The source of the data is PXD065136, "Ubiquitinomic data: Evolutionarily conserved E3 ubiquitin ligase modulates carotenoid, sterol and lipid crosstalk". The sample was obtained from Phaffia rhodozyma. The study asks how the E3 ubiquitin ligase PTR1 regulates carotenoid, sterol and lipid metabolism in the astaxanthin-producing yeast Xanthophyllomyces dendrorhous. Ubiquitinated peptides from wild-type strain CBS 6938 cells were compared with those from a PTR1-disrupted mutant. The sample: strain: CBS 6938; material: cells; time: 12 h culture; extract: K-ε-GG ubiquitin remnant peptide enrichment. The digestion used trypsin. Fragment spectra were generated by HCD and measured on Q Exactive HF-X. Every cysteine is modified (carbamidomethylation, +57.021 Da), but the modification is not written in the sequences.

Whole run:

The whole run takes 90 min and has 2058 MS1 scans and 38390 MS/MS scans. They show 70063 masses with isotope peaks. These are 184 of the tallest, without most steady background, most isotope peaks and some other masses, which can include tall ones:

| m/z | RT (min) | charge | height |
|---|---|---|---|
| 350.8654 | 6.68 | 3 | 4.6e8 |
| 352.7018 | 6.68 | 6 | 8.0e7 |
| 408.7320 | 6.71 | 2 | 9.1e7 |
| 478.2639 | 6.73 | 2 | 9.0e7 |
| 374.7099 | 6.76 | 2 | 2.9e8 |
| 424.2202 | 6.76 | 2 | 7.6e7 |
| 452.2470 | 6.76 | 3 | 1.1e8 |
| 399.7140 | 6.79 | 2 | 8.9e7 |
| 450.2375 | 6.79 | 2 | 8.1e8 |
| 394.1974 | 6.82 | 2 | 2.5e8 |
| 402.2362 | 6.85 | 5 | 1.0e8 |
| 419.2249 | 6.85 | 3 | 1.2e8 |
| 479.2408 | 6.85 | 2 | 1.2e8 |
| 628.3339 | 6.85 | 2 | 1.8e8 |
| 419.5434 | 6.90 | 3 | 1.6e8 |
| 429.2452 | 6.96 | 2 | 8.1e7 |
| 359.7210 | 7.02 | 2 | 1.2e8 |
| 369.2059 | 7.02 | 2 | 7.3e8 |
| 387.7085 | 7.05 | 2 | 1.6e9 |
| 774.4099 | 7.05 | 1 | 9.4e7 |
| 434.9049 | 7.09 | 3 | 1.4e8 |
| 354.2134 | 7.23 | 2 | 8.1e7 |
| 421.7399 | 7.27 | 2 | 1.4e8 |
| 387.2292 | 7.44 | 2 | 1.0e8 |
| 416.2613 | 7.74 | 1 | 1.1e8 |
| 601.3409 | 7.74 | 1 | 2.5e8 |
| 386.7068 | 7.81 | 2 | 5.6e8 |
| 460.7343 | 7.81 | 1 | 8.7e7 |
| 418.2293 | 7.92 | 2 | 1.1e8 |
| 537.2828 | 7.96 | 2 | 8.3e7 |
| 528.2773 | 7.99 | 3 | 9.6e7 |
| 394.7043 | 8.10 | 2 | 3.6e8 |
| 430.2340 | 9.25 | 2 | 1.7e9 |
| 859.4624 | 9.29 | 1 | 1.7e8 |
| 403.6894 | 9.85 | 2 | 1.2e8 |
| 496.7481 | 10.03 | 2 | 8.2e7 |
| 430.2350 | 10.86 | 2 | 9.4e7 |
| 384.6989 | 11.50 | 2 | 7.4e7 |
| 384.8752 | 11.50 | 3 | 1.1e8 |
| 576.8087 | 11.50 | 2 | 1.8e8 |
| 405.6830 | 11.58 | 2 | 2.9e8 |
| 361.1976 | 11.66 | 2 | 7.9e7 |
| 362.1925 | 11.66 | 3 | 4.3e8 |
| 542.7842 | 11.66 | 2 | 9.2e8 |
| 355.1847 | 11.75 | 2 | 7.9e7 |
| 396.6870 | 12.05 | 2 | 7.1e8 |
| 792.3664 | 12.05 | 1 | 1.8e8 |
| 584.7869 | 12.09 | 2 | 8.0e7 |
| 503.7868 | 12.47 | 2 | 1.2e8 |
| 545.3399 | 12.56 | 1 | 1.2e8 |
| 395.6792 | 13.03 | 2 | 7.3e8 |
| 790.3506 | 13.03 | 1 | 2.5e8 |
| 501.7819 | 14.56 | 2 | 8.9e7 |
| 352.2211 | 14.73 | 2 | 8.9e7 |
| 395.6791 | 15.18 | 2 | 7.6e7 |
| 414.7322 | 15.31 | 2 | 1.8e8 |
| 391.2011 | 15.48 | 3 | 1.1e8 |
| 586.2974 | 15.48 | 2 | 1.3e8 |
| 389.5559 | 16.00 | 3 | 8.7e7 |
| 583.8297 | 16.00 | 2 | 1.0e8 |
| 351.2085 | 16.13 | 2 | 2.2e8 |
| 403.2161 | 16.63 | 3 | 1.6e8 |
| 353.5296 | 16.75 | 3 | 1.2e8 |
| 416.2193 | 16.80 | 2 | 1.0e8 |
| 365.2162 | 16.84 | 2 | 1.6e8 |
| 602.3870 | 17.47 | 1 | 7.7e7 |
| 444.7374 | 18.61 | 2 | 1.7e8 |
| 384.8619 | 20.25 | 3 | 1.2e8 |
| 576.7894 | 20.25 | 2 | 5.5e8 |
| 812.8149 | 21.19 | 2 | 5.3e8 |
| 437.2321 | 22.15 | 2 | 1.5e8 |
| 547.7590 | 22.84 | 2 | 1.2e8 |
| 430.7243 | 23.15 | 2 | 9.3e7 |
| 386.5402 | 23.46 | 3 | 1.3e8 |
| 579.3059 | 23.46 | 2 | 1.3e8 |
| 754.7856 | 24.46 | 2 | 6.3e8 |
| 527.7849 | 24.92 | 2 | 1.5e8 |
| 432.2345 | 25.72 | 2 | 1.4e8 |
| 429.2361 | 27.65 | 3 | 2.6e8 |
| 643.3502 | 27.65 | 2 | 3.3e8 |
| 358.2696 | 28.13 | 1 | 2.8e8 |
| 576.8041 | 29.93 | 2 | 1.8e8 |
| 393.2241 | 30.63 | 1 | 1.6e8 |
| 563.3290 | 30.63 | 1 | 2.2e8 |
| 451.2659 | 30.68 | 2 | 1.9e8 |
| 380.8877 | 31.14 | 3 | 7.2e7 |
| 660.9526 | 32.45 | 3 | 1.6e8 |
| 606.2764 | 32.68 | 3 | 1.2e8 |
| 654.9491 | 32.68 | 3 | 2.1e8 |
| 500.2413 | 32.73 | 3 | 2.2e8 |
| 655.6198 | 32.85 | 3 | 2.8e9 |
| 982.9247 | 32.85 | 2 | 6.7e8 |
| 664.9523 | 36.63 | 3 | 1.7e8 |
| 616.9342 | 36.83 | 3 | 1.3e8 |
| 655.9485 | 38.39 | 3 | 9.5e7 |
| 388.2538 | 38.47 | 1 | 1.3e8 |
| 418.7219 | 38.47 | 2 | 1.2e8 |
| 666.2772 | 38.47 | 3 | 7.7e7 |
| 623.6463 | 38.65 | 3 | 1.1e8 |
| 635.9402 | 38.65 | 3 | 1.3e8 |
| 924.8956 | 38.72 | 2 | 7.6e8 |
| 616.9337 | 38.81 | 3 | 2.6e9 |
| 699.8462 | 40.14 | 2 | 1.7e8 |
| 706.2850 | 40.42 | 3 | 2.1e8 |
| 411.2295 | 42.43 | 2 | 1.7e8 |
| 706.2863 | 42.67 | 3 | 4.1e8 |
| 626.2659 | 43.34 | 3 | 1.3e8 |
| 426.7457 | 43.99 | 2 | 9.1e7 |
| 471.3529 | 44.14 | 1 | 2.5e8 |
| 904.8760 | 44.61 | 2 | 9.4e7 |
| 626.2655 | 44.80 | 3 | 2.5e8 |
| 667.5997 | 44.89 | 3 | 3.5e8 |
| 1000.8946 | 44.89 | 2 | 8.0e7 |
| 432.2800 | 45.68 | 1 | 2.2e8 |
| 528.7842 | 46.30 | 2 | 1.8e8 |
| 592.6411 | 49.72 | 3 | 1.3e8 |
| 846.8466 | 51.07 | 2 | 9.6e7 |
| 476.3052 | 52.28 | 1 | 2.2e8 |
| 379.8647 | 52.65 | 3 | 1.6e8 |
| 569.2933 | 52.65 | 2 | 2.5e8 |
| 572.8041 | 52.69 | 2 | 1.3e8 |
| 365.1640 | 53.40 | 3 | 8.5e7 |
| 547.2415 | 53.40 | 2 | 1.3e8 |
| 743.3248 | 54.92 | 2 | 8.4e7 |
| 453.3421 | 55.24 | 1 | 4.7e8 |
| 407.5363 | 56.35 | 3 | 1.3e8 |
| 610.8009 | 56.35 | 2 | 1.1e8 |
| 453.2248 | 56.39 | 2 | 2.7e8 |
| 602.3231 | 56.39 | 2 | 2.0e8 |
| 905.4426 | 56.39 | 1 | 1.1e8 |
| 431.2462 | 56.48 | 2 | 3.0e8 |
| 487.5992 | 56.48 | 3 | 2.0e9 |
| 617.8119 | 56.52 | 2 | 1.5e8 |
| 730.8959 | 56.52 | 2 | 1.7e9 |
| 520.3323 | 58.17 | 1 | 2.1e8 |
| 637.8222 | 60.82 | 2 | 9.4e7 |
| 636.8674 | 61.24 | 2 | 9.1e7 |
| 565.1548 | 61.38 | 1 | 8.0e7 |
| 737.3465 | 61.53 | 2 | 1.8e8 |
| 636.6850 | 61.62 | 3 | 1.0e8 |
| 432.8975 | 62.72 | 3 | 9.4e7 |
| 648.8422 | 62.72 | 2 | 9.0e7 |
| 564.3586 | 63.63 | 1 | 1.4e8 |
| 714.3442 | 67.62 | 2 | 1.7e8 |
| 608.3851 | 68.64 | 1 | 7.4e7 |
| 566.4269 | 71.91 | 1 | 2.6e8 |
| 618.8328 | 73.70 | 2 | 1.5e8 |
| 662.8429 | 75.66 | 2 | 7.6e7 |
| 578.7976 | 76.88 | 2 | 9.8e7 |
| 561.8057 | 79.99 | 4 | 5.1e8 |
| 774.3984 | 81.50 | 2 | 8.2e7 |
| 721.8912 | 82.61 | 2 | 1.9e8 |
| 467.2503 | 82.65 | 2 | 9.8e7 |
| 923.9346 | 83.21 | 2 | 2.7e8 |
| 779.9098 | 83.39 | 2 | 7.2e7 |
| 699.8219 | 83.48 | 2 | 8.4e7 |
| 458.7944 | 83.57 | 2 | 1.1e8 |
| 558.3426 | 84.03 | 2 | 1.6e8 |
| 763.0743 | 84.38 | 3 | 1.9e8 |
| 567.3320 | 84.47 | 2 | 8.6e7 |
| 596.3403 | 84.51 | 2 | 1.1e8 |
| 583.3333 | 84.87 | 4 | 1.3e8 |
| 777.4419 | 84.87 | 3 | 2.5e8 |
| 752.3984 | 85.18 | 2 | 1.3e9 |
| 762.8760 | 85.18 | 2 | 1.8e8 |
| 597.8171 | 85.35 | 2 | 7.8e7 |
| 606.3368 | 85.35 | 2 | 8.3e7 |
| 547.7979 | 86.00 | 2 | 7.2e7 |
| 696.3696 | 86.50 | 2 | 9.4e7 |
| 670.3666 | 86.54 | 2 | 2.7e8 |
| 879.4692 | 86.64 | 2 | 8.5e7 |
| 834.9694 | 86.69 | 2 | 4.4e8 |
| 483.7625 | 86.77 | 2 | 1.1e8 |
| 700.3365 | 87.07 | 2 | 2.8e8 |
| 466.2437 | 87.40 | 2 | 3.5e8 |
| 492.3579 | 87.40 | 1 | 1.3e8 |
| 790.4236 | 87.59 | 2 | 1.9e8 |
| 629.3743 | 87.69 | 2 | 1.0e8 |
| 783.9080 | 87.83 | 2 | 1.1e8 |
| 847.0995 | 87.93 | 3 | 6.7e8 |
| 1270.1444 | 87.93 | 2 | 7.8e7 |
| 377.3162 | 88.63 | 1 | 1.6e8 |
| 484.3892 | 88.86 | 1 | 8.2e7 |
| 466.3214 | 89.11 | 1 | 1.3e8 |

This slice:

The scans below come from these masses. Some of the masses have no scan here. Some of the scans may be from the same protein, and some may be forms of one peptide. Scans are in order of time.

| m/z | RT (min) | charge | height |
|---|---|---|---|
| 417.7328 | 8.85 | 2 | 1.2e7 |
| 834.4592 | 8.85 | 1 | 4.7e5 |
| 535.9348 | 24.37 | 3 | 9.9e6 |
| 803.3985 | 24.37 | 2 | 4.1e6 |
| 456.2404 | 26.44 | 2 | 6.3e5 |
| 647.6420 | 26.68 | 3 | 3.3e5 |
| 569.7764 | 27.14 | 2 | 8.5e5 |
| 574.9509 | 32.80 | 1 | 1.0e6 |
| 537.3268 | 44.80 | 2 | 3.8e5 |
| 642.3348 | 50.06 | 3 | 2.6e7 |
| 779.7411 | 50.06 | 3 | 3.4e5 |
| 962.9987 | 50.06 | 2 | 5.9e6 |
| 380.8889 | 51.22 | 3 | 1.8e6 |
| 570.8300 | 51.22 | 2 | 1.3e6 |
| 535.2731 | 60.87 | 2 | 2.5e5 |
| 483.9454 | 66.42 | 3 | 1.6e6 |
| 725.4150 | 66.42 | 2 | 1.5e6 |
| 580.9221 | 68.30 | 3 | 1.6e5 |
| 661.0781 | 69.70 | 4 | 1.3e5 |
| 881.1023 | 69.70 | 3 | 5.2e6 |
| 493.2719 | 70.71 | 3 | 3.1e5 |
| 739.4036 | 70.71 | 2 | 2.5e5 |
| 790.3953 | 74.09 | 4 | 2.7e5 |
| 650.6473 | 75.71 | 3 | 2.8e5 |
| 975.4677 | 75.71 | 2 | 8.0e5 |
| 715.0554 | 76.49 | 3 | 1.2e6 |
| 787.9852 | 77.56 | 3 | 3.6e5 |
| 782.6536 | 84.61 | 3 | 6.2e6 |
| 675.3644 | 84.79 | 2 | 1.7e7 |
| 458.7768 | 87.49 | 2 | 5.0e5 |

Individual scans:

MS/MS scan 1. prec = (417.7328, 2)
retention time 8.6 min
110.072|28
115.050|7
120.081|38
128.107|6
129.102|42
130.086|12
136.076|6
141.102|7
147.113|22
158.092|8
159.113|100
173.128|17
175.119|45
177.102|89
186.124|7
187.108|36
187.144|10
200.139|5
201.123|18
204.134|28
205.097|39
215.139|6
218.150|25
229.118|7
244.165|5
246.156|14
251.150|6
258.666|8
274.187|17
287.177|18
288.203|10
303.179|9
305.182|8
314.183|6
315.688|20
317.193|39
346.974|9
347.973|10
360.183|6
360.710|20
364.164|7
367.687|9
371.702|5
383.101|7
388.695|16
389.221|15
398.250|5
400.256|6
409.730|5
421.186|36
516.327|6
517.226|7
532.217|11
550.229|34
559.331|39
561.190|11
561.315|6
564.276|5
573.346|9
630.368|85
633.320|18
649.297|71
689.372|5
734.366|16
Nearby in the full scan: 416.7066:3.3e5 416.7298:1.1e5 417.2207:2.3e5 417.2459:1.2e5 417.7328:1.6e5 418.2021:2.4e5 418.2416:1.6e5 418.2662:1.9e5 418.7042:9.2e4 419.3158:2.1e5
Peptide: GFAK[GG]AAR
Conf.: almost certain
Protein: Uncharacterized protein (A0A0F7SML0, Phaffia rhodozyma)
Matched peaks: {"175.12": "y1", "246.16": "y2", "317.19": "y3", "559.33": "y4", "630.37": "y5", "315.69": "y5 2+", "389.22": "y6 2+", "205.10": "b2", "158.09": "y1-NH3", "177.10": "a2", "120.08": "Imm-F"}
Likely also present: SVVEGCGK, charge 2, m/z 418.20; its peaks: y1 147.11, b2 187.11, y2 204.13, y3 364.16, y4 421.19, y5 550.23, y6 649.30

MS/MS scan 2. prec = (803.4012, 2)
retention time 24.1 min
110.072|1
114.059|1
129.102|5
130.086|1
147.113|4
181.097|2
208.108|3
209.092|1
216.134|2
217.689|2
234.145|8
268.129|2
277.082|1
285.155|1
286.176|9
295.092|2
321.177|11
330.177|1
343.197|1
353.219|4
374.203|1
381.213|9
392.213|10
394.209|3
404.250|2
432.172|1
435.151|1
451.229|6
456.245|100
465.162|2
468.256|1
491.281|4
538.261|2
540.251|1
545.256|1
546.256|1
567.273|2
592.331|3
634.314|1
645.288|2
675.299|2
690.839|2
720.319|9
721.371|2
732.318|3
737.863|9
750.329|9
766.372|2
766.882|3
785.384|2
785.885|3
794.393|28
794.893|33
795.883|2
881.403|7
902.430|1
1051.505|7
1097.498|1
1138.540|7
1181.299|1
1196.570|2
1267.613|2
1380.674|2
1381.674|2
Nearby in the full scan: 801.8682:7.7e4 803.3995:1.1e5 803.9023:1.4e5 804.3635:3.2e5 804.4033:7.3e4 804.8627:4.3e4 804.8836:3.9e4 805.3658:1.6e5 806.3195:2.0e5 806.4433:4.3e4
Peptide: QPK[GG]SGLCETVASSK
Conf.: almost certain
Protein: Uncharacterized protein (A0A0F7SML0, Phaffia rhodozyma)
Matched peaks: {"147.11": "y1", "234.15": "y2", "321.18": "y3", "392.21": "y4", "491.28": "y5", "592.33": "y6", "721.37": "y7", "881.40": "y8", "1051.51": "y10", "1138.54": "y11", "1380.67": "y12", "690.84": "y12 2+", "468.26": "b3", "129.10": "y1-H2O", "130.09": "y1-NH3", "216.13": "y2-H2O", "374.20": "y4-H2O", "208.11": "b2-H2O", "209.09": "b2-NH3", "451.23": "b3-NH3", "538.26": "b4-NH3", "1097.50": "b9-H2O", "1196.57": "b10-H2O", "1267.61": "b11-H2O", "794.39": "precursor-H2O 2+", "330.18": "internal K[GG]S", "794.89": "precursor-H2O 2+ isotope", "1381.67": "y12 isotope"}

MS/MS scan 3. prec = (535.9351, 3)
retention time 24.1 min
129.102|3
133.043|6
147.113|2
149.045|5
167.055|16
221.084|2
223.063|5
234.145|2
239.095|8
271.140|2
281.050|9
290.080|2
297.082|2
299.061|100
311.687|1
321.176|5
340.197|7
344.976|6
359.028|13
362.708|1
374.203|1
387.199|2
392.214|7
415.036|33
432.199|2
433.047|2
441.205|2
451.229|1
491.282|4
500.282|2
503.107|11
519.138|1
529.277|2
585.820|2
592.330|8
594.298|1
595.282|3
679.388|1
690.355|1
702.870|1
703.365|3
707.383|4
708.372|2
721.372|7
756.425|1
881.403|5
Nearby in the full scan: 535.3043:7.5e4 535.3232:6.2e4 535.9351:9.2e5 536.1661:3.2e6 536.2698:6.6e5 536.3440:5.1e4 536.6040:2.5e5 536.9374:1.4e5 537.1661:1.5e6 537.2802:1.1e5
The same neutral mass as scan 2, in a different charge state and at about the same time. The peaks in common include scan 2's y1, y2, y3, y4, y5, y6, y7 and y8.
Peptide: QPK[GG]SGLCETVASSK
Conf.: almost certain
Protein: Uncharacterized protein (A0A0F7SML0, Phaffia rhodozyma)
Matched peaks: {"147.11": "y1", "234.15": "y2", "321.18": "y3", "392.21": "y4", "491.28": "y5", "592.33": "y6", "721.37": "y7", "881.40": "y8", "441.21": "y8 2+", "129.10": "y1-H2O", "374.20": "y4-H2O", "703.37": "y7-H2O", "432.20": "y8-H2O 2+", "451.23": "b3-NH3", "594.30": "b5-H2O", "595.28": "b5-NH3", "707.38": "b6-H2O", "708.37": "b6-NH3", "133.04": "Imm-C(cam)"}

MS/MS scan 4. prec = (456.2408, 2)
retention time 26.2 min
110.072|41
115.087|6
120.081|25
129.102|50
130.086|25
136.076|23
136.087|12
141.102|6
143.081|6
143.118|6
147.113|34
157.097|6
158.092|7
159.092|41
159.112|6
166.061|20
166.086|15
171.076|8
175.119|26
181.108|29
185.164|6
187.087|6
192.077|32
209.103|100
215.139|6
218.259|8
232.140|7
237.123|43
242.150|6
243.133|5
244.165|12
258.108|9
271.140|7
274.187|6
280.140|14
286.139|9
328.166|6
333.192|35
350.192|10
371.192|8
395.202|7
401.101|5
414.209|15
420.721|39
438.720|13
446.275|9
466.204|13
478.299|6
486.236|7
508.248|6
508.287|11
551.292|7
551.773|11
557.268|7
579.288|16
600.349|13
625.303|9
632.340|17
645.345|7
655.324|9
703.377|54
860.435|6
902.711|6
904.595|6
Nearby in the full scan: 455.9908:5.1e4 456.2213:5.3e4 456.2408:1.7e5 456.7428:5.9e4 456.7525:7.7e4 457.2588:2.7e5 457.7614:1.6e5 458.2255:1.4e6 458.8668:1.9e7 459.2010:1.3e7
Peptide: AHAGELWK
Conf.: almost certain
Protein: Uncharacterized protein (A0A0F7SML0, Phaffia rhodozyma)
Matched peaks: {"147.11": "y1", "333.19": "y2", "446.28": "y3", "632.34": "y5", "703.38": "y6", "420.72": "y7 2+", "209.10": "b2", "280.14": "b3", "466.20": "b5", "579.29": "b6", "129.10": "y1-H2O", "130.09": "y1-NH3", "181.11": "a2", "551.29": "a6", "215.14": "internal EL-CO", "243.13": "internal EL", "258.11": "internal AGE", "371.19": "internal AGEL", "486.24": "internal GELW", "110.07": "Imm-H", "159.09": "Imm-W"}

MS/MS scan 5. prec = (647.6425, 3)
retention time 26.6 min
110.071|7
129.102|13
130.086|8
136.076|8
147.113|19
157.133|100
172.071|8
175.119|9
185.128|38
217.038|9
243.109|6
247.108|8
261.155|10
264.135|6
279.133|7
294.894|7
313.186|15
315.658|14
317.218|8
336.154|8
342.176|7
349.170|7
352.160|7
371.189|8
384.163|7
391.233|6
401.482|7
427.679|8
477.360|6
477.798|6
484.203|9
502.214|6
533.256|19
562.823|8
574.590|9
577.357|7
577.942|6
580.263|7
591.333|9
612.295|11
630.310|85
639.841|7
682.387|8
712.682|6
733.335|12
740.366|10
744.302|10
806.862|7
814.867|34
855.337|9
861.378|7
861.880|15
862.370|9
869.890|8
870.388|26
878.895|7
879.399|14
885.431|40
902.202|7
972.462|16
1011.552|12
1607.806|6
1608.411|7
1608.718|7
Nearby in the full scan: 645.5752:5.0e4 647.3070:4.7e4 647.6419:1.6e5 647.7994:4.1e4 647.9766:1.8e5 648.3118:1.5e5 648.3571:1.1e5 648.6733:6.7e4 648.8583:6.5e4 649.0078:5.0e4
Peptide: ALQYNQNHSPGTPPSSDK
Conf.: almost certain
Protein: Branched-chain-amino-acid aminotransferase (A0A0F7SL73, Phaffia rhodozyma)
Matched peaks: {"147.11": "y1", "349.17": "y3", "533.26": "y5", "630.31": "y6", "315.66": "y6 2+", "885.43": "y9", "972.46": "y10", "733.34": "y14 2+", "814.87": "y15 2+", "878.90": "y16 2+", "185.13": "b2", "313.19": "b3", "129.10": "y1-H2O", "130.09": "y1-NH3", "869.89": "y16-H2O 2+", "870.39": "y16-NH3 2+", "157.13": "a2", "243.11": "internal NQ", "484.20": "internal PPSSD", "110.07": "Imm-H", "136.08": "Imm-Y", "879.40": "y16 2+ isotope"}

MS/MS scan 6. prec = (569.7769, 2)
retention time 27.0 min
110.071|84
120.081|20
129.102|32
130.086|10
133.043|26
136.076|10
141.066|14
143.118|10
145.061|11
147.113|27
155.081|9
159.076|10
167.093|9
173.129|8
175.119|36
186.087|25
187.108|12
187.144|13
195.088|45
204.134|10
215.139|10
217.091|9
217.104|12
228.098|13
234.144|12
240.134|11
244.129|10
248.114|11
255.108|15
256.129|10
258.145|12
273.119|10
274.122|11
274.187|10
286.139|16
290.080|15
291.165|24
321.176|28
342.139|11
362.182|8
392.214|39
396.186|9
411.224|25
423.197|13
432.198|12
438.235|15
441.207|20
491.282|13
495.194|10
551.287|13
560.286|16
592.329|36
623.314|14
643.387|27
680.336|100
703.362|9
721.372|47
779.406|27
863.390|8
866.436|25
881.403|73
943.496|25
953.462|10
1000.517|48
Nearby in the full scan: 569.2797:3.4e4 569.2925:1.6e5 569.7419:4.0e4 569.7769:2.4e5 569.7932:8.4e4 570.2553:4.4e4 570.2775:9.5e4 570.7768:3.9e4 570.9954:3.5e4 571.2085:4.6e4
Compared with scan 3, the neutral mass is about 467.24 Da lighter. Recurring here: that scan's y2, y3, y4, y5, y6, y7, y8 and y8 2+.
Peptide: SGLCETVASSK
Conf.: almost certain
Protein: Uncharacterized protein (A0A0F7SML0, Phaffia rhodozyma)
Matched peaks: {"147.11": "y1", "234.14": "y2", "321.18": "y3", "392.21": "y4", "491.28": "y5", "592.33": "y6", "721.37": "y7", "881.40": "y8", "441.21": "y8 2+", "145.06": "b2", "258.15": "b3", "129.10": "y1-H2O", "130.09": "y1-NH3", "703.36": "y7-H2O", "863.39": "y8-H2O", "432.20": "y8-H2O 2+", "240.13": "b3-H2O", "133.04": "Imm-C(cam)"}

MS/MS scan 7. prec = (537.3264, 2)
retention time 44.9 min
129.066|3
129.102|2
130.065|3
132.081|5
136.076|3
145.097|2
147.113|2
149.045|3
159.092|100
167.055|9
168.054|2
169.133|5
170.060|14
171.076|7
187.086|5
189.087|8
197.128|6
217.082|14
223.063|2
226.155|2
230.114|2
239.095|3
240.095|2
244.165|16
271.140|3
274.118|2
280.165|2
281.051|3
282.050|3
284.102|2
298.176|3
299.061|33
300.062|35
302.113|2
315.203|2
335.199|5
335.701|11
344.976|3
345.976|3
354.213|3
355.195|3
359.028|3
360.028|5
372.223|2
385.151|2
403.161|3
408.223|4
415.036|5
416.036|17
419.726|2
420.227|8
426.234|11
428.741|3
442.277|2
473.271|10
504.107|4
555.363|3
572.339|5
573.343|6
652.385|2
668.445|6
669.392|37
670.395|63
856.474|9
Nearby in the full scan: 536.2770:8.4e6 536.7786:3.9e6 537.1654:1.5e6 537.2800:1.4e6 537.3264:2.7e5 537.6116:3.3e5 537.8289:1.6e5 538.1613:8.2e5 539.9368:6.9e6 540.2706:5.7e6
Peptide: YK[GG]LLAPVR
Conf.: highly likely
Protein: Uncharacterized protein (A0A0F7SML0, Phaffia rhodozyma)
Matched peaks: {"442.28": "y4", "555.36": "y5", "668.45": "y6", "354.21": "y3-NH3", "136.08": "Imm-Y"}
Likely also present: TDWPVTQPK, charge 2, m/z 536.28; its peaks: y1 147.11, b2 217.08, y2 244.17, y3 372.22, b3 403.16, y4 473.27, y5 572.34, y6 669.39

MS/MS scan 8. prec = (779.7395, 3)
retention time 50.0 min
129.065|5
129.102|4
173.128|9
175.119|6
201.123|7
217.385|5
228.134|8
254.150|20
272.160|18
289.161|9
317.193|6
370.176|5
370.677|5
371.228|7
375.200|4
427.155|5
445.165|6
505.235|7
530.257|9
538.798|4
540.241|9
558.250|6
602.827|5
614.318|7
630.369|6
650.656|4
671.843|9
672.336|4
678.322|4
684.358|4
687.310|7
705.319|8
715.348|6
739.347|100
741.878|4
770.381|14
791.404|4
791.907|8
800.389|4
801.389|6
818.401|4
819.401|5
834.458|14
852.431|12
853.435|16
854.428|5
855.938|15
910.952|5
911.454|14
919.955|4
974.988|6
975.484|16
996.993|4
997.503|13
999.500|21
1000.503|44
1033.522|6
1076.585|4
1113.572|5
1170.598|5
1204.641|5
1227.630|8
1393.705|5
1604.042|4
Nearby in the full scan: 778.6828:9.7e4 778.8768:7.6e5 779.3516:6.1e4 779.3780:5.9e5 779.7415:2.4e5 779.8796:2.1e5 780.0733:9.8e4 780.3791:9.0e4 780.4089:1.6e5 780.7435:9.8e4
Peptide: ASIVQQGATGGYGAK[GG]GFAK[GG]AAR
Conf.: less likely
Protein: Uncharacterized protein (A0A0F7SML0, Phaffia rhodozyma), if the peptide is right
Matched peaks: {"175.12": "y1", "317.19": "y3", "630.37": "y5", "834.46": "y7", "1076.59": "y8", "538.80": "y8 2+", "1204.64": "y10", "602.83": "y10 2+", "791.91": "y14 2+", "855.94": "y16 2+", "919.96": "y17 2+", "1033.52": "y19 2+", "272.16": "b3", "371.23": "b4", "684.36": "b7", "854.43": "b17 2+", "910.95": "y17-H2O 2+", "911.45": "y17-NH3 2+", "974.99": "y18-H2O 2+", "975.48": "y18-NH3 2+", "254.15": "b3-H2O"}

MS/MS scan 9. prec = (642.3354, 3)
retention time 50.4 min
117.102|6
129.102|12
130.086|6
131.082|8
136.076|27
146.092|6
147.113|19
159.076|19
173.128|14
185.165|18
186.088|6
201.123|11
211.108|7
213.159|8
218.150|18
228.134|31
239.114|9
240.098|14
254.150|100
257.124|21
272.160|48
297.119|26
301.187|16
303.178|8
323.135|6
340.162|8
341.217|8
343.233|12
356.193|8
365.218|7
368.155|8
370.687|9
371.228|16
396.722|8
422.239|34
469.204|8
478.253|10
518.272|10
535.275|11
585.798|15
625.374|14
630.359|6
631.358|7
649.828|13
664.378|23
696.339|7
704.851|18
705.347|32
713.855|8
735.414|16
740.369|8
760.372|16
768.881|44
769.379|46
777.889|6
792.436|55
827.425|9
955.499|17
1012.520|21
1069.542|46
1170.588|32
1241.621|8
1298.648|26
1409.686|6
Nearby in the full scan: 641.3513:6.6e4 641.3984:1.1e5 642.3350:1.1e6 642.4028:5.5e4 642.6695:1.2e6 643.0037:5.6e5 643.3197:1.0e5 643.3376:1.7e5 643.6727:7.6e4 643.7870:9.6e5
Peptide: ASIVQQGATGGYGAK[GG]GFAK
Conf.: almost certain
Protein: Uncharacterized protein (A0A0F7SML0, Phaffia rhodozyma)
Matched peaks: {"147.11": "y1", "218.15": "y2", "365.22": "y3", "422.24": "y4", "664.38": "y5", "735.41": "y6", "792.44": "y7", "396.72": "y7 2+", "955.50": "y8", "478.25": "y8 2+", "1012.52": "y9", "1069.54": "y10", "535.28": "y10 2+", "1170.59": "y11", "585.80": "y11 2+", "1241.62": "y12", "1298.65": "y13", "649.83": "y13 2+", "713.86": "y14 2+", "777.89": "y15 2+", "827.43": "y16 2+", "159.08": "b2", "272.16": "b3", "371.23": "b4", "129.10": "y1-H2O", "130.09": "y1-NH3", "201.12": "y2-NH3", "1409.69": "y14-NH3", "704.85": "y14-H2O 2+", "705.35": "y14-NH3 2+", "768.88": "y15-H2O 2+", "769.38": "y15-NH3 2+", "254.15": "b3-H2O", "131.08": "a2", "343.23": "a4", "185.17": "internal IV-CO", "186.09": "internal QG", "213.16": "internal IV", "228.13": "internal VQ", "257.12": "internal QQ", "341.22": "internal IVQ", "356.19": "internal VQQ", "518.27": "internal AK[GG]GF", "136.08": "Imm-Y"}

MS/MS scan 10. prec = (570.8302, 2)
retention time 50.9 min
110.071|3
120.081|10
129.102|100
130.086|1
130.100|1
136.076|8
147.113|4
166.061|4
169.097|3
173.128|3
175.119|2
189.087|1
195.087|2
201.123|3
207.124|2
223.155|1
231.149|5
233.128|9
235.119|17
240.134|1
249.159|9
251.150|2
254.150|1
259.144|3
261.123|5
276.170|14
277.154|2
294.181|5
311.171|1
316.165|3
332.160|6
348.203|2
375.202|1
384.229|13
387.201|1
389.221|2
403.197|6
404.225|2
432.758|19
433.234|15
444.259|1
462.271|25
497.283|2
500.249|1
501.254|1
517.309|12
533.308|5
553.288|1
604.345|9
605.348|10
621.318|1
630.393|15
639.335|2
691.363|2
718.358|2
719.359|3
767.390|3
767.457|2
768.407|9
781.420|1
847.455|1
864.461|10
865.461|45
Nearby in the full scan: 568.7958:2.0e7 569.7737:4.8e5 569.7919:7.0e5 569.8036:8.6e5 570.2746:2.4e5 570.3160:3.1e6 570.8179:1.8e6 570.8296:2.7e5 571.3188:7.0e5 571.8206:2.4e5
Peptide: YLPHIIASAR
Conf.: almost certain
Protein: Uncharacterized protein (A0A0F7SML0, Phaffia rhodozyma)
Matched peaks: {"175.12": "y1", "404.23": "y4", "517.31": "y5", "630.39": "y6", "767.46": "y7", "384.23": "y7 2+", "432.76": "y8 2+", "277.15": "b2", "316.17": "y3-NH3", "387.20": "y4-NH3", "259.14": "b2-H2O", "249.16": "a2", "348.20": "internal LPH", "110.07": "Imm-H", "136.08": "Imm-Y"}
Likely also present: FKPYAAPAFK, charge 2, m/z 570.32; its peaks: y1 147.11, b2 276.17, y2 294.18, y4 462.27, y5 533.31, y6 604.35, y8 864.46

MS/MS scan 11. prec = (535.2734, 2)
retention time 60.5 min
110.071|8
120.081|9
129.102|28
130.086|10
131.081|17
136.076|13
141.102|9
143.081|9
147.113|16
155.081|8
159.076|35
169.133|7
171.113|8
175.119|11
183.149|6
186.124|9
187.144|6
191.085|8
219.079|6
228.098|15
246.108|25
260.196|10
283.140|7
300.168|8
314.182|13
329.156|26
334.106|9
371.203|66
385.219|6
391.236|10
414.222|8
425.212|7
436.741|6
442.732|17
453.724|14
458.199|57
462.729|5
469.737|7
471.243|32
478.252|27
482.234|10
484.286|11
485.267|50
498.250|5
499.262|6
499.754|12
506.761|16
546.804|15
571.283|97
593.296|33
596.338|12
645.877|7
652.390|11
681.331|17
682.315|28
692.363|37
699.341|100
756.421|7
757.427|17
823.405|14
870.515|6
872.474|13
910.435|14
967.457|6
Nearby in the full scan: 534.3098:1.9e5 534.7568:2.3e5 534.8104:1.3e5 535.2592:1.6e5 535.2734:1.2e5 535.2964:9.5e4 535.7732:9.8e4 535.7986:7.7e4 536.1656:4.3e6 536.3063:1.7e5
Peptide: not identified
Seems to contain ions of: TGSMVSDMLK, charge 2, m/z 534.76; its peaks: y1 147.11, b2 159.08, b3 246.11, y2 260.20, y3 391.24, y5 593.30, y6 692.36, y7 823.41, y8 910.44, y9 967.46

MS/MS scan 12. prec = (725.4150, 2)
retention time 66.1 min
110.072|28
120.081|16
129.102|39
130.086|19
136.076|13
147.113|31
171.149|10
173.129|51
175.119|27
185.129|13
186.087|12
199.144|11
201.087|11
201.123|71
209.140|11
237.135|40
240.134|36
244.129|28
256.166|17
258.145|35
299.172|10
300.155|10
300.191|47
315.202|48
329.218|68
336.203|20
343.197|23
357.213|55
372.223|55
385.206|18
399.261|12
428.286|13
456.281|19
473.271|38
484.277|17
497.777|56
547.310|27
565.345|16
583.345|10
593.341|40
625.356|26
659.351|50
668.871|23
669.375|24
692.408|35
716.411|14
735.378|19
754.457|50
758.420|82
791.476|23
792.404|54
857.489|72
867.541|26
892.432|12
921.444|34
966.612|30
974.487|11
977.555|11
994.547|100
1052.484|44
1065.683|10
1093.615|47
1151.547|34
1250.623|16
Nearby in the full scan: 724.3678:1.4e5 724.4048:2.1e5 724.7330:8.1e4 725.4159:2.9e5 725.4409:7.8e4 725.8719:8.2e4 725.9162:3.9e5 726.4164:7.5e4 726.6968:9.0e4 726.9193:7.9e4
Peptide: LSGVVHVVWTGPAK
Conf.: almost certain
Protein: Uncharacterized protein (A0A0F7SML0, Phaffia rhodozyma)
Matched peaks: {"147.11": "y1", "315.20": "y3", "372.22": "y4", "473.27": "y5", "659.35": "y6", "758.42": "y7", "857.49": "y8", "994.55": "y9", "497.78": "y9 2+", "1093.62": "y10", "547.31": "y10 2+", "625.36": "y12 2+", "668.87": "y13 2+", "201.12": "b2", "258.15": "b3", "357.21": "b4", "456.28": "b5", "593.34": "b6", "692.41": "b7", "791.48": "b8", "977.56": "b9", "129.10": "y1-H2O", "130.09": "y1-NH3", "240.13": "b3-H2O", "173.13": "a2", "329.22": "a4", "428.29": "a5", "565.35": "a6", "716.41": "precursor-H2O 2+", "171.15": "internal VV-CO", "199.14": "internal VV", "209.14": "internal VH-CO", "237.14": "internal VH", "244.13": "internal SGV", "256.17": "internal GVV", "336.20": "internal VVH", "343.20": "internal SGVV", "110.07": "Imm-H", "669.38": "y13 2+ isotope"}
Likely also present: TVVVMEGPQFSTR, charge 2, m/z 725.87; its peaks: y1 175.12, b3 300.19, b4 399.26, y6 735.38, y7 792.40, y8 921.44, y9 1052.48, y10 1151.55, y11 1250.62

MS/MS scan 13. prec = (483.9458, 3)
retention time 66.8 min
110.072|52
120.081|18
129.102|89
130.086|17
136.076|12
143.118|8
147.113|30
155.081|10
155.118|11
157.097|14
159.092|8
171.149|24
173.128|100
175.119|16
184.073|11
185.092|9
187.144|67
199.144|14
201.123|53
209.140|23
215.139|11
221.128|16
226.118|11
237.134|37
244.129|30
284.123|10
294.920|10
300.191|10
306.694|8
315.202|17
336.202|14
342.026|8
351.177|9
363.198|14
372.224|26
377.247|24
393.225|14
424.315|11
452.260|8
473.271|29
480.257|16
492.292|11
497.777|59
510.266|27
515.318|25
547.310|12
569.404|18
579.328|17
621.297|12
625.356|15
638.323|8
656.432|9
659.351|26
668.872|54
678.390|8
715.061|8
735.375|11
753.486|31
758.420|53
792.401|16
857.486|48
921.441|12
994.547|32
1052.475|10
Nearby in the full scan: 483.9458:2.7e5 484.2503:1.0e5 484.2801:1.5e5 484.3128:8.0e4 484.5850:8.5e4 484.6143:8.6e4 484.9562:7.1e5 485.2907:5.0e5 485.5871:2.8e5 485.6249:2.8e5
Same neutral mass as scan 12, in a different charge state. The peaks in common include scan 12's y6, y7, y8, y9, y9 2+, y10 2+, y12 2+ and y13 2+.
Peptide: LSGVVHVVWTGPAK
Conf.: almost certain
Protein: Uncharacterized protein (A0A0F7SML0, Phaffia rhodozyma)
Matched peaks: {"147.11": "y1", "315.20": "y3", "372.22": "y4", "473.27": "y5", "659.35": "y6", "758.42": "y7", "857.49": "y8", "994.55": "y9", "497.78": "y9 2+", "547.31": "y10 2+", "625.36": "y12 2+", "668.87": "y13 2+", "201.12": "b2", "129.10": "y1-H2O", "130.09": "y1-NH3", "173.13": "a2", "155.08": "internal GP", "157.10": "internal GV", "171.15": "internal VV-CO", "199.14": "internal VV", "209.14": "internal VH-CO", "226.12": "internal GPA", "237.13": "internal VH", "244.13": "internal SGV", "336.20": "internal VVH", "393.23": "internal GVVH", "110.07": "Imm-H", "159.09": "Imm-W"}

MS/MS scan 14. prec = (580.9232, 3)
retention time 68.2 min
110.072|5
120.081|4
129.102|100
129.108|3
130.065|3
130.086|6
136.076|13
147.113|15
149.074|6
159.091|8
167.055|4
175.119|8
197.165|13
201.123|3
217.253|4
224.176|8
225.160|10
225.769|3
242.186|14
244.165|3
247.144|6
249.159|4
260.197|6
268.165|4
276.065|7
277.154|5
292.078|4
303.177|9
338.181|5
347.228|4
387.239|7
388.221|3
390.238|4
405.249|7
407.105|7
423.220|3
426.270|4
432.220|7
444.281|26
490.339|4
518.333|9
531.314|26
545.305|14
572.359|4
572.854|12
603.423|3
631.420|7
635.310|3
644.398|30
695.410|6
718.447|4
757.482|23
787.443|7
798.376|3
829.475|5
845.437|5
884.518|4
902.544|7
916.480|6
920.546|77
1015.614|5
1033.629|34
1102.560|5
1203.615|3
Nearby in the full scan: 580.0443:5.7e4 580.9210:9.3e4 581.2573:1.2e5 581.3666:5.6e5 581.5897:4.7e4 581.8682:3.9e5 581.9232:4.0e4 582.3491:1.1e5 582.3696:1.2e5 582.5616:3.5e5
Peptide: MCDMTWEK[GG]LEQR
Conf.: highly likely
Protein: Uncharacterized protein (A0A0F7SML0, Phaffia rhodozyma)
Matched peaks: {"175.12": "y1", "303.18": "y2", "432.22": "y3", "545.31": "y4", "787.44": "y5", "916.48": "y6", "1102.56": "y7", "1203.62": "y8", "292.08": "b2", "407.11": "b3", "159.09": "Imm-W"}

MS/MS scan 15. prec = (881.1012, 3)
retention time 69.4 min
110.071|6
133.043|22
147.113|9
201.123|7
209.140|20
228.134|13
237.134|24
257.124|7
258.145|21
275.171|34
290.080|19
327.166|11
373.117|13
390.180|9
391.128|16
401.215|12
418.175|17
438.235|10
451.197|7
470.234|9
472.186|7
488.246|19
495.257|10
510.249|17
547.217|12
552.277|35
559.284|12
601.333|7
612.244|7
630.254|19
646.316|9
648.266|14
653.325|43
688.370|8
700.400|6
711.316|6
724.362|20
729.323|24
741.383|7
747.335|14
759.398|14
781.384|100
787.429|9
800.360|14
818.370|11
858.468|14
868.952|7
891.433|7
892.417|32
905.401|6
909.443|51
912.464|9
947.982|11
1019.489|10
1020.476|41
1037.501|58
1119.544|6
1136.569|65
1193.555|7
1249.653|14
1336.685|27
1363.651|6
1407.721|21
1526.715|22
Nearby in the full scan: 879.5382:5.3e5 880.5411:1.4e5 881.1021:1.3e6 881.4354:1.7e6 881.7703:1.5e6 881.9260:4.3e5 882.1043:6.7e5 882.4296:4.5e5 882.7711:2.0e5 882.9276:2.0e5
Peptide: SGLCETVASSK[GG]ASIVQQGATGGYGAK
Conf.: almost certain
Protein: Uncharacterized protein (A0A0F7SML0, Phaffia rhodozyma)
Matched peaks: {"147.11": "y1", "275.17": "y3", "438.24": "y4", "495.26": "y5", "552.28": "y6", "653.33": "y7", "327.17": "y7 2+", "724.36": "y8", "781.38": "y9", "909.44": "y10", "1037.50": "y11", "1136.57": "y12", "1249.65": "y13", "1336.69": "y14", "1407.72": "y15", "868.95": "y17 2+", "912.46": "y18 2+", "947.98": "y19 2+", "258.15": "b3", "418.18": "b4", "547.22": "b5", "648.27": "b6", "747.34": "b7", "818.37": "b8", "905.40": "b9", "201.12": "y2-NH3", "891.43": "y10-H2O", "892.42": "y10-NH3", "1019.49": "y11-H2O", "1020.48": "y11-NH3", "510.25": "y11-H2O 2+", "1119.54": "y12-NH3", "630.25": "b6-H2O", "729.32": "b7-H2O", "800.36": "b8-H2O", "390.18": "a4", "228.13": "internal VQ", "257.12": "internal QQ", "290.08": "internal CE", "373.12": "internal CET-H2O", "391.13": "internal CET", "401.22": "internal SK[GG]A", "488.25": "internal ASSK[GG]", "133.04": "Imm-C(cam)"}

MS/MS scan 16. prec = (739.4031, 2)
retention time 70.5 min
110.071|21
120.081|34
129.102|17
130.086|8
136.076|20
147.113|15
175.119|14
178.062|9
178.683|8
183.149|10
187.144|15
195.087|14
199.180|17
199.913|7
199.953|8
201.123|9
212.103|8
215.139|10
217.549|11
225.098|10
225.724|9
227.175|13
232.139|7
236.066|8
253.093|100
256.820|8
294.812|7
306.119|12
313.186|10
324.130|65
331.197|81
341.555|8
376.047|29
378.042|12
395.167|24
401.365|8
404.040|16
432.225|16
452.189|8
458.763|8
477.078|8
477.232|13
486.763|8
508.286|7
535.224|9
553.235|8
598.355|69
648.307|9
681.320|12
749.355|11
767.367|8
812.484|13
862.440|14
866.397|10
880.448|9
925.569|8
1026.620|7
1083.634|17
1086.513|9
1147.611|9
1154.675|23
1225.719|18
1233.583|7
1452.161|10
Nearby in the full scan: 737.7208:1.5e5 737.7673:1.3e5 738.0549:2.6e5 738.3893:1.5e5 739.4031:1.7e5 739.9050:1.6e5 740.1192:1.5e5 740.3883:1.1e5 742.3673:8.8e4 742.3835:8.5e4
Peptide: DHAAGTITLPGLPSK
Conf.: almost certain
Protein: Branched-chain-amino-acid aminotransferase (A0A0F7SL73, Phaffia rhodozyma)
Matched peaks: {"147.11": "y1", "331.20": "y3", "598.36": "y6", "812.48": "y8", "925.57": "y9", "1026.62": "y10", "1083.63": "y11", "1154.68": "y12", "1225.72": "y13", "253.09": "b2", "324.13": "b3", "395.17": "b4", "452.19": "b5", "553.24": "b6", "767.37": "b8", "880.45": "b9", "1147.61": "b12", "129.10": "y1-H2O", "130.09": "y1-NH3", "313.19": "y3-H2O", "306.12": "b3-H2O", "535.22": "b6-H2O", "648.31": "b7-H2O", "749.36": "b8-H2O", "862.44": "b9-H2O", "225.10": "a2", "187.14": "internal TI-CO", "215.14": "internal TI", "110.07": "Imm-H"}

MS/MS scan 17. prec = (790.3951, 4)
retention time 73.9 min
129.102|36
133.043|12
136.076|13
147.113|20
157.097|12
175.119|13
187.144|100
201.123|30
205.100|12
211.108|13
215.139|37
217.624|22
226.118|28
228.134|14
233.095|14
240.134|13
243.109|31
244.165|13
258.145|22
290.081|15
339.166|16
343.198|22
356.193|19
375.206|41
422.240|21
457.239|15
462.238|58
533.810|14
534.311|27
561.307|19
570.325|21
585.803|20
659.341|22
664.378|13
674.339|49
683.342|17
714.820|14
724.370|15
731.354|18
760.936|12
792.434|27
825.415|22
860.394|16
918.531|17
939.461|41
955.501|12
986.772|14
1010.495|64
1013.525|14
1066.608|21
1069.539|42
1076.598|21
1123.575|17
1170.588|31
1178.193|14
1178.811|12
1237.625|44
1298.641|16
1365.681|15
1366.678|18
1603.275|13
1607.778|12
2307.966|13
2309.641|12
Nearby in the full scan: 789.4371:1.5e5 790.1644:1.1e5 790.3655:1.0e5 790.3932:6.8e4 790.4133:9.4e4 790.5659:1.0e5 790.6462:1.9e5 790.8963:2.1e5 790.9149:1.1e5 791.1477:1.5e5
Peptide: SGLCETVASSK[GG]ASIVQQGATGGYGAK[GG]GFAK
Conf.: less likely
Protein: Uncharacterized protein (A0A0F7SML0, Phaffia rhodozyma), if the peptide is right
Matched peaks: {"147.11": "y1", "422.24": "y4", "664.38": "y5", "792.43": "y7", "955.50": "y8", "1069.54": "y10", "1170.59": "y11", "585.80": "y11 2+", "1298.64": "y13", "258.15": "b3", "129.10": "y1-H2O", "201.12": "y2-NH3", "240.13": "b3-H2O", "133.04": "Imm-C(cam)", "136.08": "Imm-Y"}

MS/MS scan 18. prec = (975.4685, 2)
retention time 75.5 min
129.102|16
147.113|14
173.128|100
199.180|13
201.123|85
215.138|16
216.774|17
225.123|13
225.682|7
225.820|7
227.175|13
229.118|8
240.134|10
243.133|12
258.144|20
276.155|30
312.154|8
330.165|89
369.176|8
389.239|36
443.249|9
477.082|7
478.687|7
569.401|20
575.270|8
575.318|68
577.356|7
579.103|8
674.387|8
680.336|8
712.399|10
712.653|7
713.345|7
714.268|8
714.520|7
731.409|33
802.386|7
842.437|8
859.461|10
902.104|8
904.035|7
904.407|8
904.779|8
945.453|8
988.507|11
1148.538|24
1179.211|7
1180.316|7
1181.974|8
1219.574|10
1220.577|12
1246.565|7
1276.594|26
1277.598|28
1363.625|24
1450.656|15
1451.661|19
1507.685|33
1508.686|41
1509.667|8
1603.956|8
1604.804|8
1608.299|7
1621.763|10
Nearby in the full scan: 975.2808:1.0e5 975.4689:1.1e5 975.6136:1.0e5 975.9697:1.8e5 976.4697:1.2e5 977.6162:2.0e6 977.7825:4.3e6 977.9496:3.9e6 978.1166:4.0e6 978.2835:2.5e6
Peptide: TVELGSSGACEQGVWLEK
Conf.: almost certain
Protein: Uncharacterized protein (A0A0F7SML0, Phaffia rhodozyma)
Matched peaks: {"147.11": "y1", "276.16": "y2", "389.24": "y3", "575.32": "y4", "674.39": "y5", "731.41": "y6", "859.46": "y7", "988.51": "y8", "1148.54": "y9", "1219.57": "y10", "1276.59": "y11", "1363.63": "y12", "1450.66": "y13", "1507.69": "y14", "201.12": "b2", "330.17": "b3", "443.25": "b4", "802.39": "b9", "129.10": "y1-H2O", "258.14": "y2-H2O", "842.44": "y7-NH3", "312.15": "b3-H2O", "713.35": "b8-H2O", "173.13": "a2", "215.14": "internal EL-CO", "225.12": "internal EL-H2O", "229.12": "internal VE", "243.13": "internal EL", "1220.58": "y10 isotope", "1277.60": "y11 isotope", "1451.66": "y13 isotope", "1508.69": "y14 isotope"}

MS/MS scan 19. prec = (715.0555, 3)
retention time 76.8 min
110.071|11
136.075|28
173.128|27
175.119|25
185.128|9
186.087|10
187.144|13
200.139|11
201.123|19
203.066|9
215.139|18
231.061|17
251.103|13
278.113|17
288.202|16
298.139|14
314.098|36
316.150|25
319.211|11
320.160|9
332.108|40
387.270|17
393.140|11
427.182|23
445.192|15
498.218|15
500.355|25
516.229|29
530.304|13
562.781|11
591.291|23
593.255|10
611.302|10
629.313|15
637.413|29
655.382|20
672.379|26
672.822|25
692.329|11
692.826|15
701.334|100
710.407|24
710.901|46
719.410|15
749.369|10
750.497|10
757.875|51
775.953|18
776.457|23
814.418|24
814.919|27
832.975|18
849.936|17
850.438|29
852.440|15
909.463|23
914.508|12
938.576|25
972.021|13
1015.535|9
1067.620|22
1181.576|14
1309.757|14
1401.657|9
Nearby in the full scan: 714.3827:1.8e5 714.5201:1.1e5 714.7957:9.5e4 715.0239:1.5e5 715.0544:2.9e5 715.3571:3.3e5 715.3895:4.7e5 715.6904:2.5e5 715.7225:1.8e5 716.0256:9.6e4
Peptide: unknown
Seems to contain ions of: DDTLALIGYGSQGHGQGLNAR, charge 3, m/z 715.02; its peaks: y1 175.12, b2 231.06, b3 332.11, b4 445.19, b5 516.23, y5 530.30, b6 629.31, y8 852.44, y9 909.46, y12 1181.58, y14 1401.66

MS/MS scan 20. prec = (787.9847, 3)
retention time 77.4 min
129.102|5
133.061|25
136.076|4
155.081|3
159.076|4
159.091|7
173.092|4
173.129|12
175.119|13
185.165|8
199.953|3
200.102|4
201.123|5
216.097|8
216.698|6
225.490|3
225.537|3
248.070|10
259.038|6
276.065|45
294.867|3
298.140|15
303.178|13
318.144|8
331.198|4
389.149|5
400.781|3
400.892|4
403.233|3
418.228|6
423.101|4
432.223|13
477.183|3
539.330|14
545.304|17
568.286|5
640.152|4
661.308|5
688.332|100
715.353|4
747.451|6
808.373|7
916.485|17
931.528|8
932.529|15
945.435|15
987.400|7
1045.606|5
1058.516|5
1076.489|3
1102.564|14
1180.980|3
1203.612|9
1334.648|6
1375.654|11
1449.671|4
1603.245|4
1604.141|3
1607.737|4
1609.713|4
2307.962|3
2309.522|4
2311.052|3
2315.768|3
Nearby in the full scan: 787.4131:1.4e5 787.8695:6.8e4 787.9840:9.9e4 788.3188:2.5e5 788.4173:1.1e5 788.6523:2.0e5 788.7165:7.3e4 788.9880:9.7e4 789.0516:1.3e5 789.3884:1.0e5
Compared with scan 14, the neutral mass is about 621.18 Da heavier. Shared peaks include scan 14's y1, y2, y3, y4, y6, y7 and y8.
Peptide: DCLGCM[Oxidation]CDMTWEK[GG]LEQR
Conf.: almost certain
Protein: Uncharacterized protein (A0A0F7SML0, Phaffia rhodozyma)
Matched peaks: {"175.12": "y1", "303.18": "y2", "432.22": "y3", "545.30": "y4", "916.49": "y6", "1102.56": "y7", "1203.61": "y8", "1334.65": "y9", "1449.67": "y10", "1609.71": "y11", "987.40": "y14 2+", "276.07": "b2", "389.15": "b3", "248.07": "a2", "423.10": "internal M[Oxidation]CD", "159.09": "Imm-W"}

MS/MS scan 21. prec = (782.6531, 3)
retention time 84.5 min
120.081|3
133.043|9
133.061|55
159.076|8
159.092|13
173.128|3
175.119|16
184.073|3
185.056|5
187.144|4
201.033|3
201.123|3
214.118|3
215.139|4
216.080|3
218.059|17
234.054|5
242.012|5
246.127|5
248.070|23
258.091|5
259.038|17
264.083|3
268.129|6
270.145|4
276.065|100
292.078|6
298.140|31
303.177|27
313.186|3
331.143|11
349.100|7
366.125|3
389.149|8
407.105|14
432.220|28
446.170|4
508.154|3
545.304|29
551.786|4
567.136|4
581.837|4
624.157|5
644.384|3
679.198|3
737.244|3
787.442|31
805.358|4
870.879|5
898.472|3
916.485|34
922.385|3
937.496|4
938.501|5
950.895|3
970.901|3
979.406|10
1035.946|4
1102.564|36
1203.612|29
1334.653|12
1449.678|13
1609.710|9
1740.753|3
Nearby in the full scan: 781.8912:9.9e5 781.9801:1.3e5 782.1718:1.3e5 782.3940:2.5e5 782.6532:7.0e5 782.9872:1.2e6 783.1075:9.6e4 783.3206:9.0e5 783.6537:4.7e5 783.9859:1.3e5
Relative to scan 20, this peptide measures about 15.99 Da lighter. The peaks in common include that scan's y3, y4, y6, y7, y8, y9, y10 and y11. Moved by the same mass, divided by the ion's charge: scan 20's y14 2+ to 979.41.
Peptide: DCLGCMCDMTWEK[GG]LEQR
Conf.: almost certain
Protein: Uncharacterized protein (A0A0F7SML0, Phaffia rhodozyma)
Matched peaks: {"175.12": "y1", "303.18": "y2", "432.22": "y3", "545.30": "y4", "787.44": "y5", "916.49": "y6", "1102.56": "y7", "551.79": "y7 2+", "1203.61": "y8", "1334.65": "y9", "1449.68": "y10", "1609.71": "y11", "805.36": "y11 2+", "1740.75": "y12", "870.88": "y12 2+", "950.90": "y13 2+", "979.41": "y14 2+", "1035.95": "y15 2+", "276.07": "b2", "389.15": "b3", "446.17": "b4", "737.24": "b6", "898.47": "y6-H2O", "970.90": "y14-NH3 2+", "248.07": "a2", "218.06": "internal GC", "264.08": "internal CM-CO", "292.08": "internal CM", "331.14": "internal CLG", "349.10": "internal GCM", "407.11": "internal MCD", "508.15": "internal CDMT", "567.14": "internal CMCD", "133.04": "Imm-C(cam)", "159.09": "Imm-W"}

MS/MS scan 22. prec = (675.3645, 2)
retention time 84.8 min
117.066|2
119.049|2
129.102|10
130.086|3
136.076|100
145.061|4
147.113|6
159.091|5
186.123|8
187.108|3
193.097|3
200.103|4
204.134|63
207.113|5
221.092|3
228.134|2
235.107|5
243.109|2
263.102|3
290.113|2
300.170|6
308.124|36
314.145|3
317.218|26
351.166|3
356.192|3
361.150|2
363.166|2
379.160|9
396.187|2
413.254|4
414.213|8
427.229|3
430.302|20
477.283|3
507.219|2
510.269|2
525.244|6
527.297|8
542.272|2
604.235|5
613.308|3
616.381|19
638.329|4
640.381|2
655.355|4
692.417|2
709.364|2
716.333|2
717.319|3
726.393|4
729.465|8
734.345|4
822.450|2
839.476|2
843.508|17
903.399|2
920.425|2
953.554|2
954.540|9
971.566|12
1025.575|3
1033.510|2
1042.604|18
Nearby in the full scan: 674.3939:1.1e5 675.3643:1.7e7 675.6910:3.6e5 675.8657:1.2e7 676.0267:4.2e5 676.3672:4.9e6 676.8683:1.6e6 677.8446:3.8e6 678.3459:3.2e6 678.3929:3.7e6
Peptide: SGYAQNLWLIGK
Conf.: almost certain
Protein: Branched-chain-amino-acid aminotransferase (A0A0F7SL73, Phaffia rhodozyma)
Matched peaks: {"147.11": "y1", "204.13": "y2", "317.22": "y3", "430.30": "y4", "616.38": "y5", "729.47": "y6", "843.51": "y7", "971.57": "y8", "1042.60": "y9", "145.06": "b2", "308.12": "b3", "379.16": "b4", "507.22": "b5", "734.35": "b7", "920.43": "b8", "1033.51": "b9", "129.10": "y1-H2O", "130.09": "y1-NH3", "186.12": "y2-H2O", "187.11": "y2-NH3", "954.54": "y8-NH3", "1025.58": "y9-NH3", "290.11": "b3-H2O", "361.15": "b4-H2O", "604.24": "b6-NH3", "716.33": "b7-H2O", "717.32": "b7-NH3", "903.40": "b8-NH3", "117.07": "a2", "351.17": "a4", "193.10": "internal GY-CO", "200.10": "internal AQ", "207.11": "internal YA-CO", "221.09": "internal GY", "228.13": "internal NL", "235.11": "internal YA", "243.11": "internal QN", "300.17": "internal LW", "314.15": "internal AQN", "356.19": "internal QNL", "363.17": "internal YAQ", "413.25": "internal LWL", "414.21": "internal NLW", "427.23": "internal AQNL", "527.30": "internal NLWL", "542.27": "internal QNLW", "136.08": "Imm-Y", "159.09": "Imm-W"}

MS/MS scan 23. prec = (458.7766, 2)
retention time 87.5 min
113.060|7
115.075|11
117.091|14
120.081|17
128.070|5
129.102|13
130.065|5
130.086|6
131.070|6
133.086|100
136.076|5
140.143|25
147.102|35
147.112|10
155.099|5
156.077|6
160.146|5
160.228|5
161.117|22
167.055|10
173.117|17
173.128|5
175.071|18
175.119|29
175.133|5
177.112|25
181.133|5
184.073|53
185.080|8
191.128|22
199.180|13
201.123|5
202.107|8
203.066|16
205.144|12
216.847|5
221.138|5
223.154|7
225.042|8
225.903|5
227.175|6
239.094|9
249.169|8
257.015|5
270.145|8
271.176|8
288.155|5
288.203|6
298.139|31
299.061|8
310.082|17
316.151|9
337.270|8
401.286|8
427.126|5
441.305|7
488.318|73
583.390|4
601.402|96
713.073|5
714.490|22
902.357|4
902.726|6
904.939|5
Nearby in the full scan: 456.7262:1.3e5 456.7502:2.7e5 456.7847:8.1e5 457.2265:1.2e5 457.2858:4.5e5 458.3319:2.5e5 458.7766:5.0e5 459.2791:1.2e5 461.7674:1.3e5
Peptide: DSILSLLR
Conf.: almost certain
Protein: Branched-chain-amino-acid aminotransferase (A0A0F7SL73, Phaffia rhodozyma)
Matched peaks: {"175.12": "y1", "288.20": "y2", "401.29": "y3", "488.32": "y4", "601.40": "y5", "714.49": "y6", "203.07": "b2", "316.15": "b3", "271.18": "y2-NH3", "583.39": "y5-H2O", "298.14": "b3-H2O", "175.07": "a2", "288.16": "a3"}

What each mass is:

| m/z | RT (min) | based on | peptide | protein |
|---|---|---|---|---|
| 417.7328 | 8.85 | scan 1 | GFAK[GG]AAR | Uncharacterized protein (A0A0F7SML0) |
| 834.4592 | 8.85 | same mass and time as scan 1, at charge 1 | GFAK[GG]AAR | Uncharacterized protein (A0A0F7SML0) |
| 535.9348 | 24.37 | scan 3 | QPK[GG]SGLCETVASSK | Uncharacterized protein (A0A0F7SML0) |
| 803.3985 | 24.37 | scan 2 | QPK[GG]SGLCETVASSK | Uncharacterized protein (A0A0F7SML0) |
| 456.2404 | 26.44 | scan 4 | AHAGELWK | Uncharacterized protein (A0A0F7SML0) |
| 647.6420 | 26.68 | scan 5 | ALQYNQNHSPGTPPSSDK | Branched-chain-amino-acid aminotransferase (A0A0F7SL73) |
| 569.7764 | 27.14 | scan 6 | SGLCETVASSK | Uncharacterized protein (A0A0F7SML0) |
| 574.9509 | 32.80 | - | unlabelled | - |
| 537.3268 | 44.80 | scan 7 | YK[GG]LLAPVR | Uncharacterized protein (A0A0F7SML0) |
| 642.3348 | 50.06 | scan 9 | ASIVQQGATGGYGAK[GG]GFAK | Uncharacterized protein (A0A0F7SML0) |
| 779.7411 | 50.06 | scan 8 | ASIVQQGATGGYGAK[GG]GFAK[GG]AAR (only a guess) | Uncharacterized protein (A0A0F7SML0), if the peptide is right |
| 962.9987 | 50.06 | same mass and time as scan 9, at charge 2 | ASIVQQGATGGYGAK[GG]GFAK | Uncharacterized protein (A0A0F7SML0) |
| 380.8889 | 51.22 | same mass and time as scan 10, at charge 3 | YLPHIIASAR | Uncharacterized protein (A0A0F7SML0) |
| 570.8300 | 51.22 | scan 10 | YLPHIIASAR | Uncharacterized protein (A0A0F7SML0) |
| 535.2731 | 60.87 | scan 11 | unlabelled | - |
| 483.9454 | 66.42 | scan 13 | LSGVVHVVWTGPAK | Uncharacterized protein (A0A0F7SML0) |
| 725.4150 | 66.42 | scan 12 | LSGVVHVVWTGPAK | Uncharacterized protein (A0A0F7SML0) |
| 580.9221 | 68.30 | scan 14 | MCDMTWEK[GG]LEQR | Uncharacterized protein (A0A0F7SML0) |
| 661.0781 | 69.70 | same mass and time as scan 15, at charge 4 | SGLCETVASSK[GG]ASIVQQGATGGYGAK | Uncharacterized protein (A0A0F7SML0) |
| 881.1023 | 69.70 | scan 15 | SGLCETVASSK[GG]ASIVQQGATGGYGAK | Uncharacterized protein (A0A0F7SML0) |
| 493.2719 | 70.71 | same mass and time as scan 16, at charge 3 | DHAAGTITLPGLPSK | Branched-chain-amino-acid aminotransferase (A0A0F7SL73) |
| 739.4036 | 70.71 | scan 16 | DHAAGTITLPGLPSK | Branched-chain-amino-acid aminotransferase (A0A0F7SL73) |
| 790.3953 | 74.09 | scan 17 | SGLCETVASSK[GG]ASIVQQGATGGYGAK[GG]GFAK (only a guess) | Uncharacterized protein (A0A0F7SML0), if the peptide is right |
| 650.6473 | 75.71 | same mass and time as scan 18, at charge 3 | TVELGSSGACEQGVWLEK | Uncharacterized protein (A0A0F7SML0) |
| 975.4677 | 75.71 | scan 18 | TVELGSSGACEQGVWLEK | Uncharacterized protein (A0A0F7SML0) |
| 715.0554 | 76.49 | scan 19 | unlabelled | - |
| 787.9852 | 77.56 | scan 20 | DCLGCM[Oxidation]CDMTWEK[GG]LEQR | Uncharacterized protein (A0A0F7SML0) |
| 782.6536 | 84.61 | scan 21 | DCLGCMCDMTWEK[GG]LEQR | Uncharacterized protein (A0A0F7SML0) |
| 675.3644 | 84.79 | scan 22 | SGYAQNLWLIGK | Branched-chain-amino-acid aminotransferase (A0A0F7SL73) |
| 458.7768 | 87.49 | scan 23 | DSILSLLR | Branched-chain-amino-acid aminotransferase (A0A0F7SL73) |

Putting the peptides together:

- Scans 1, 2, 3, 4, 6, 7, 9, 10, 12, 13, 14, 15, 18, 20 and 21: 12 peptides of Uncharacterized protein (A0A0F7SML0, Phaffia rhodozyma). These scans cover residues 65-74, 122-135, 148-155, 169-186, 311-346, 357-364 and 456-472 of its 737 residues. Scans 8 and 17 may belong here too.
- Scans 5, 16, 22 and 23: 4 peptides of Branched-chain-amino-acid aminotransferase (A0A0F7SL73, Phaffia rhodozyma). These scans cover residues 60-77, 270-281 and 322-344 of its 432 residues.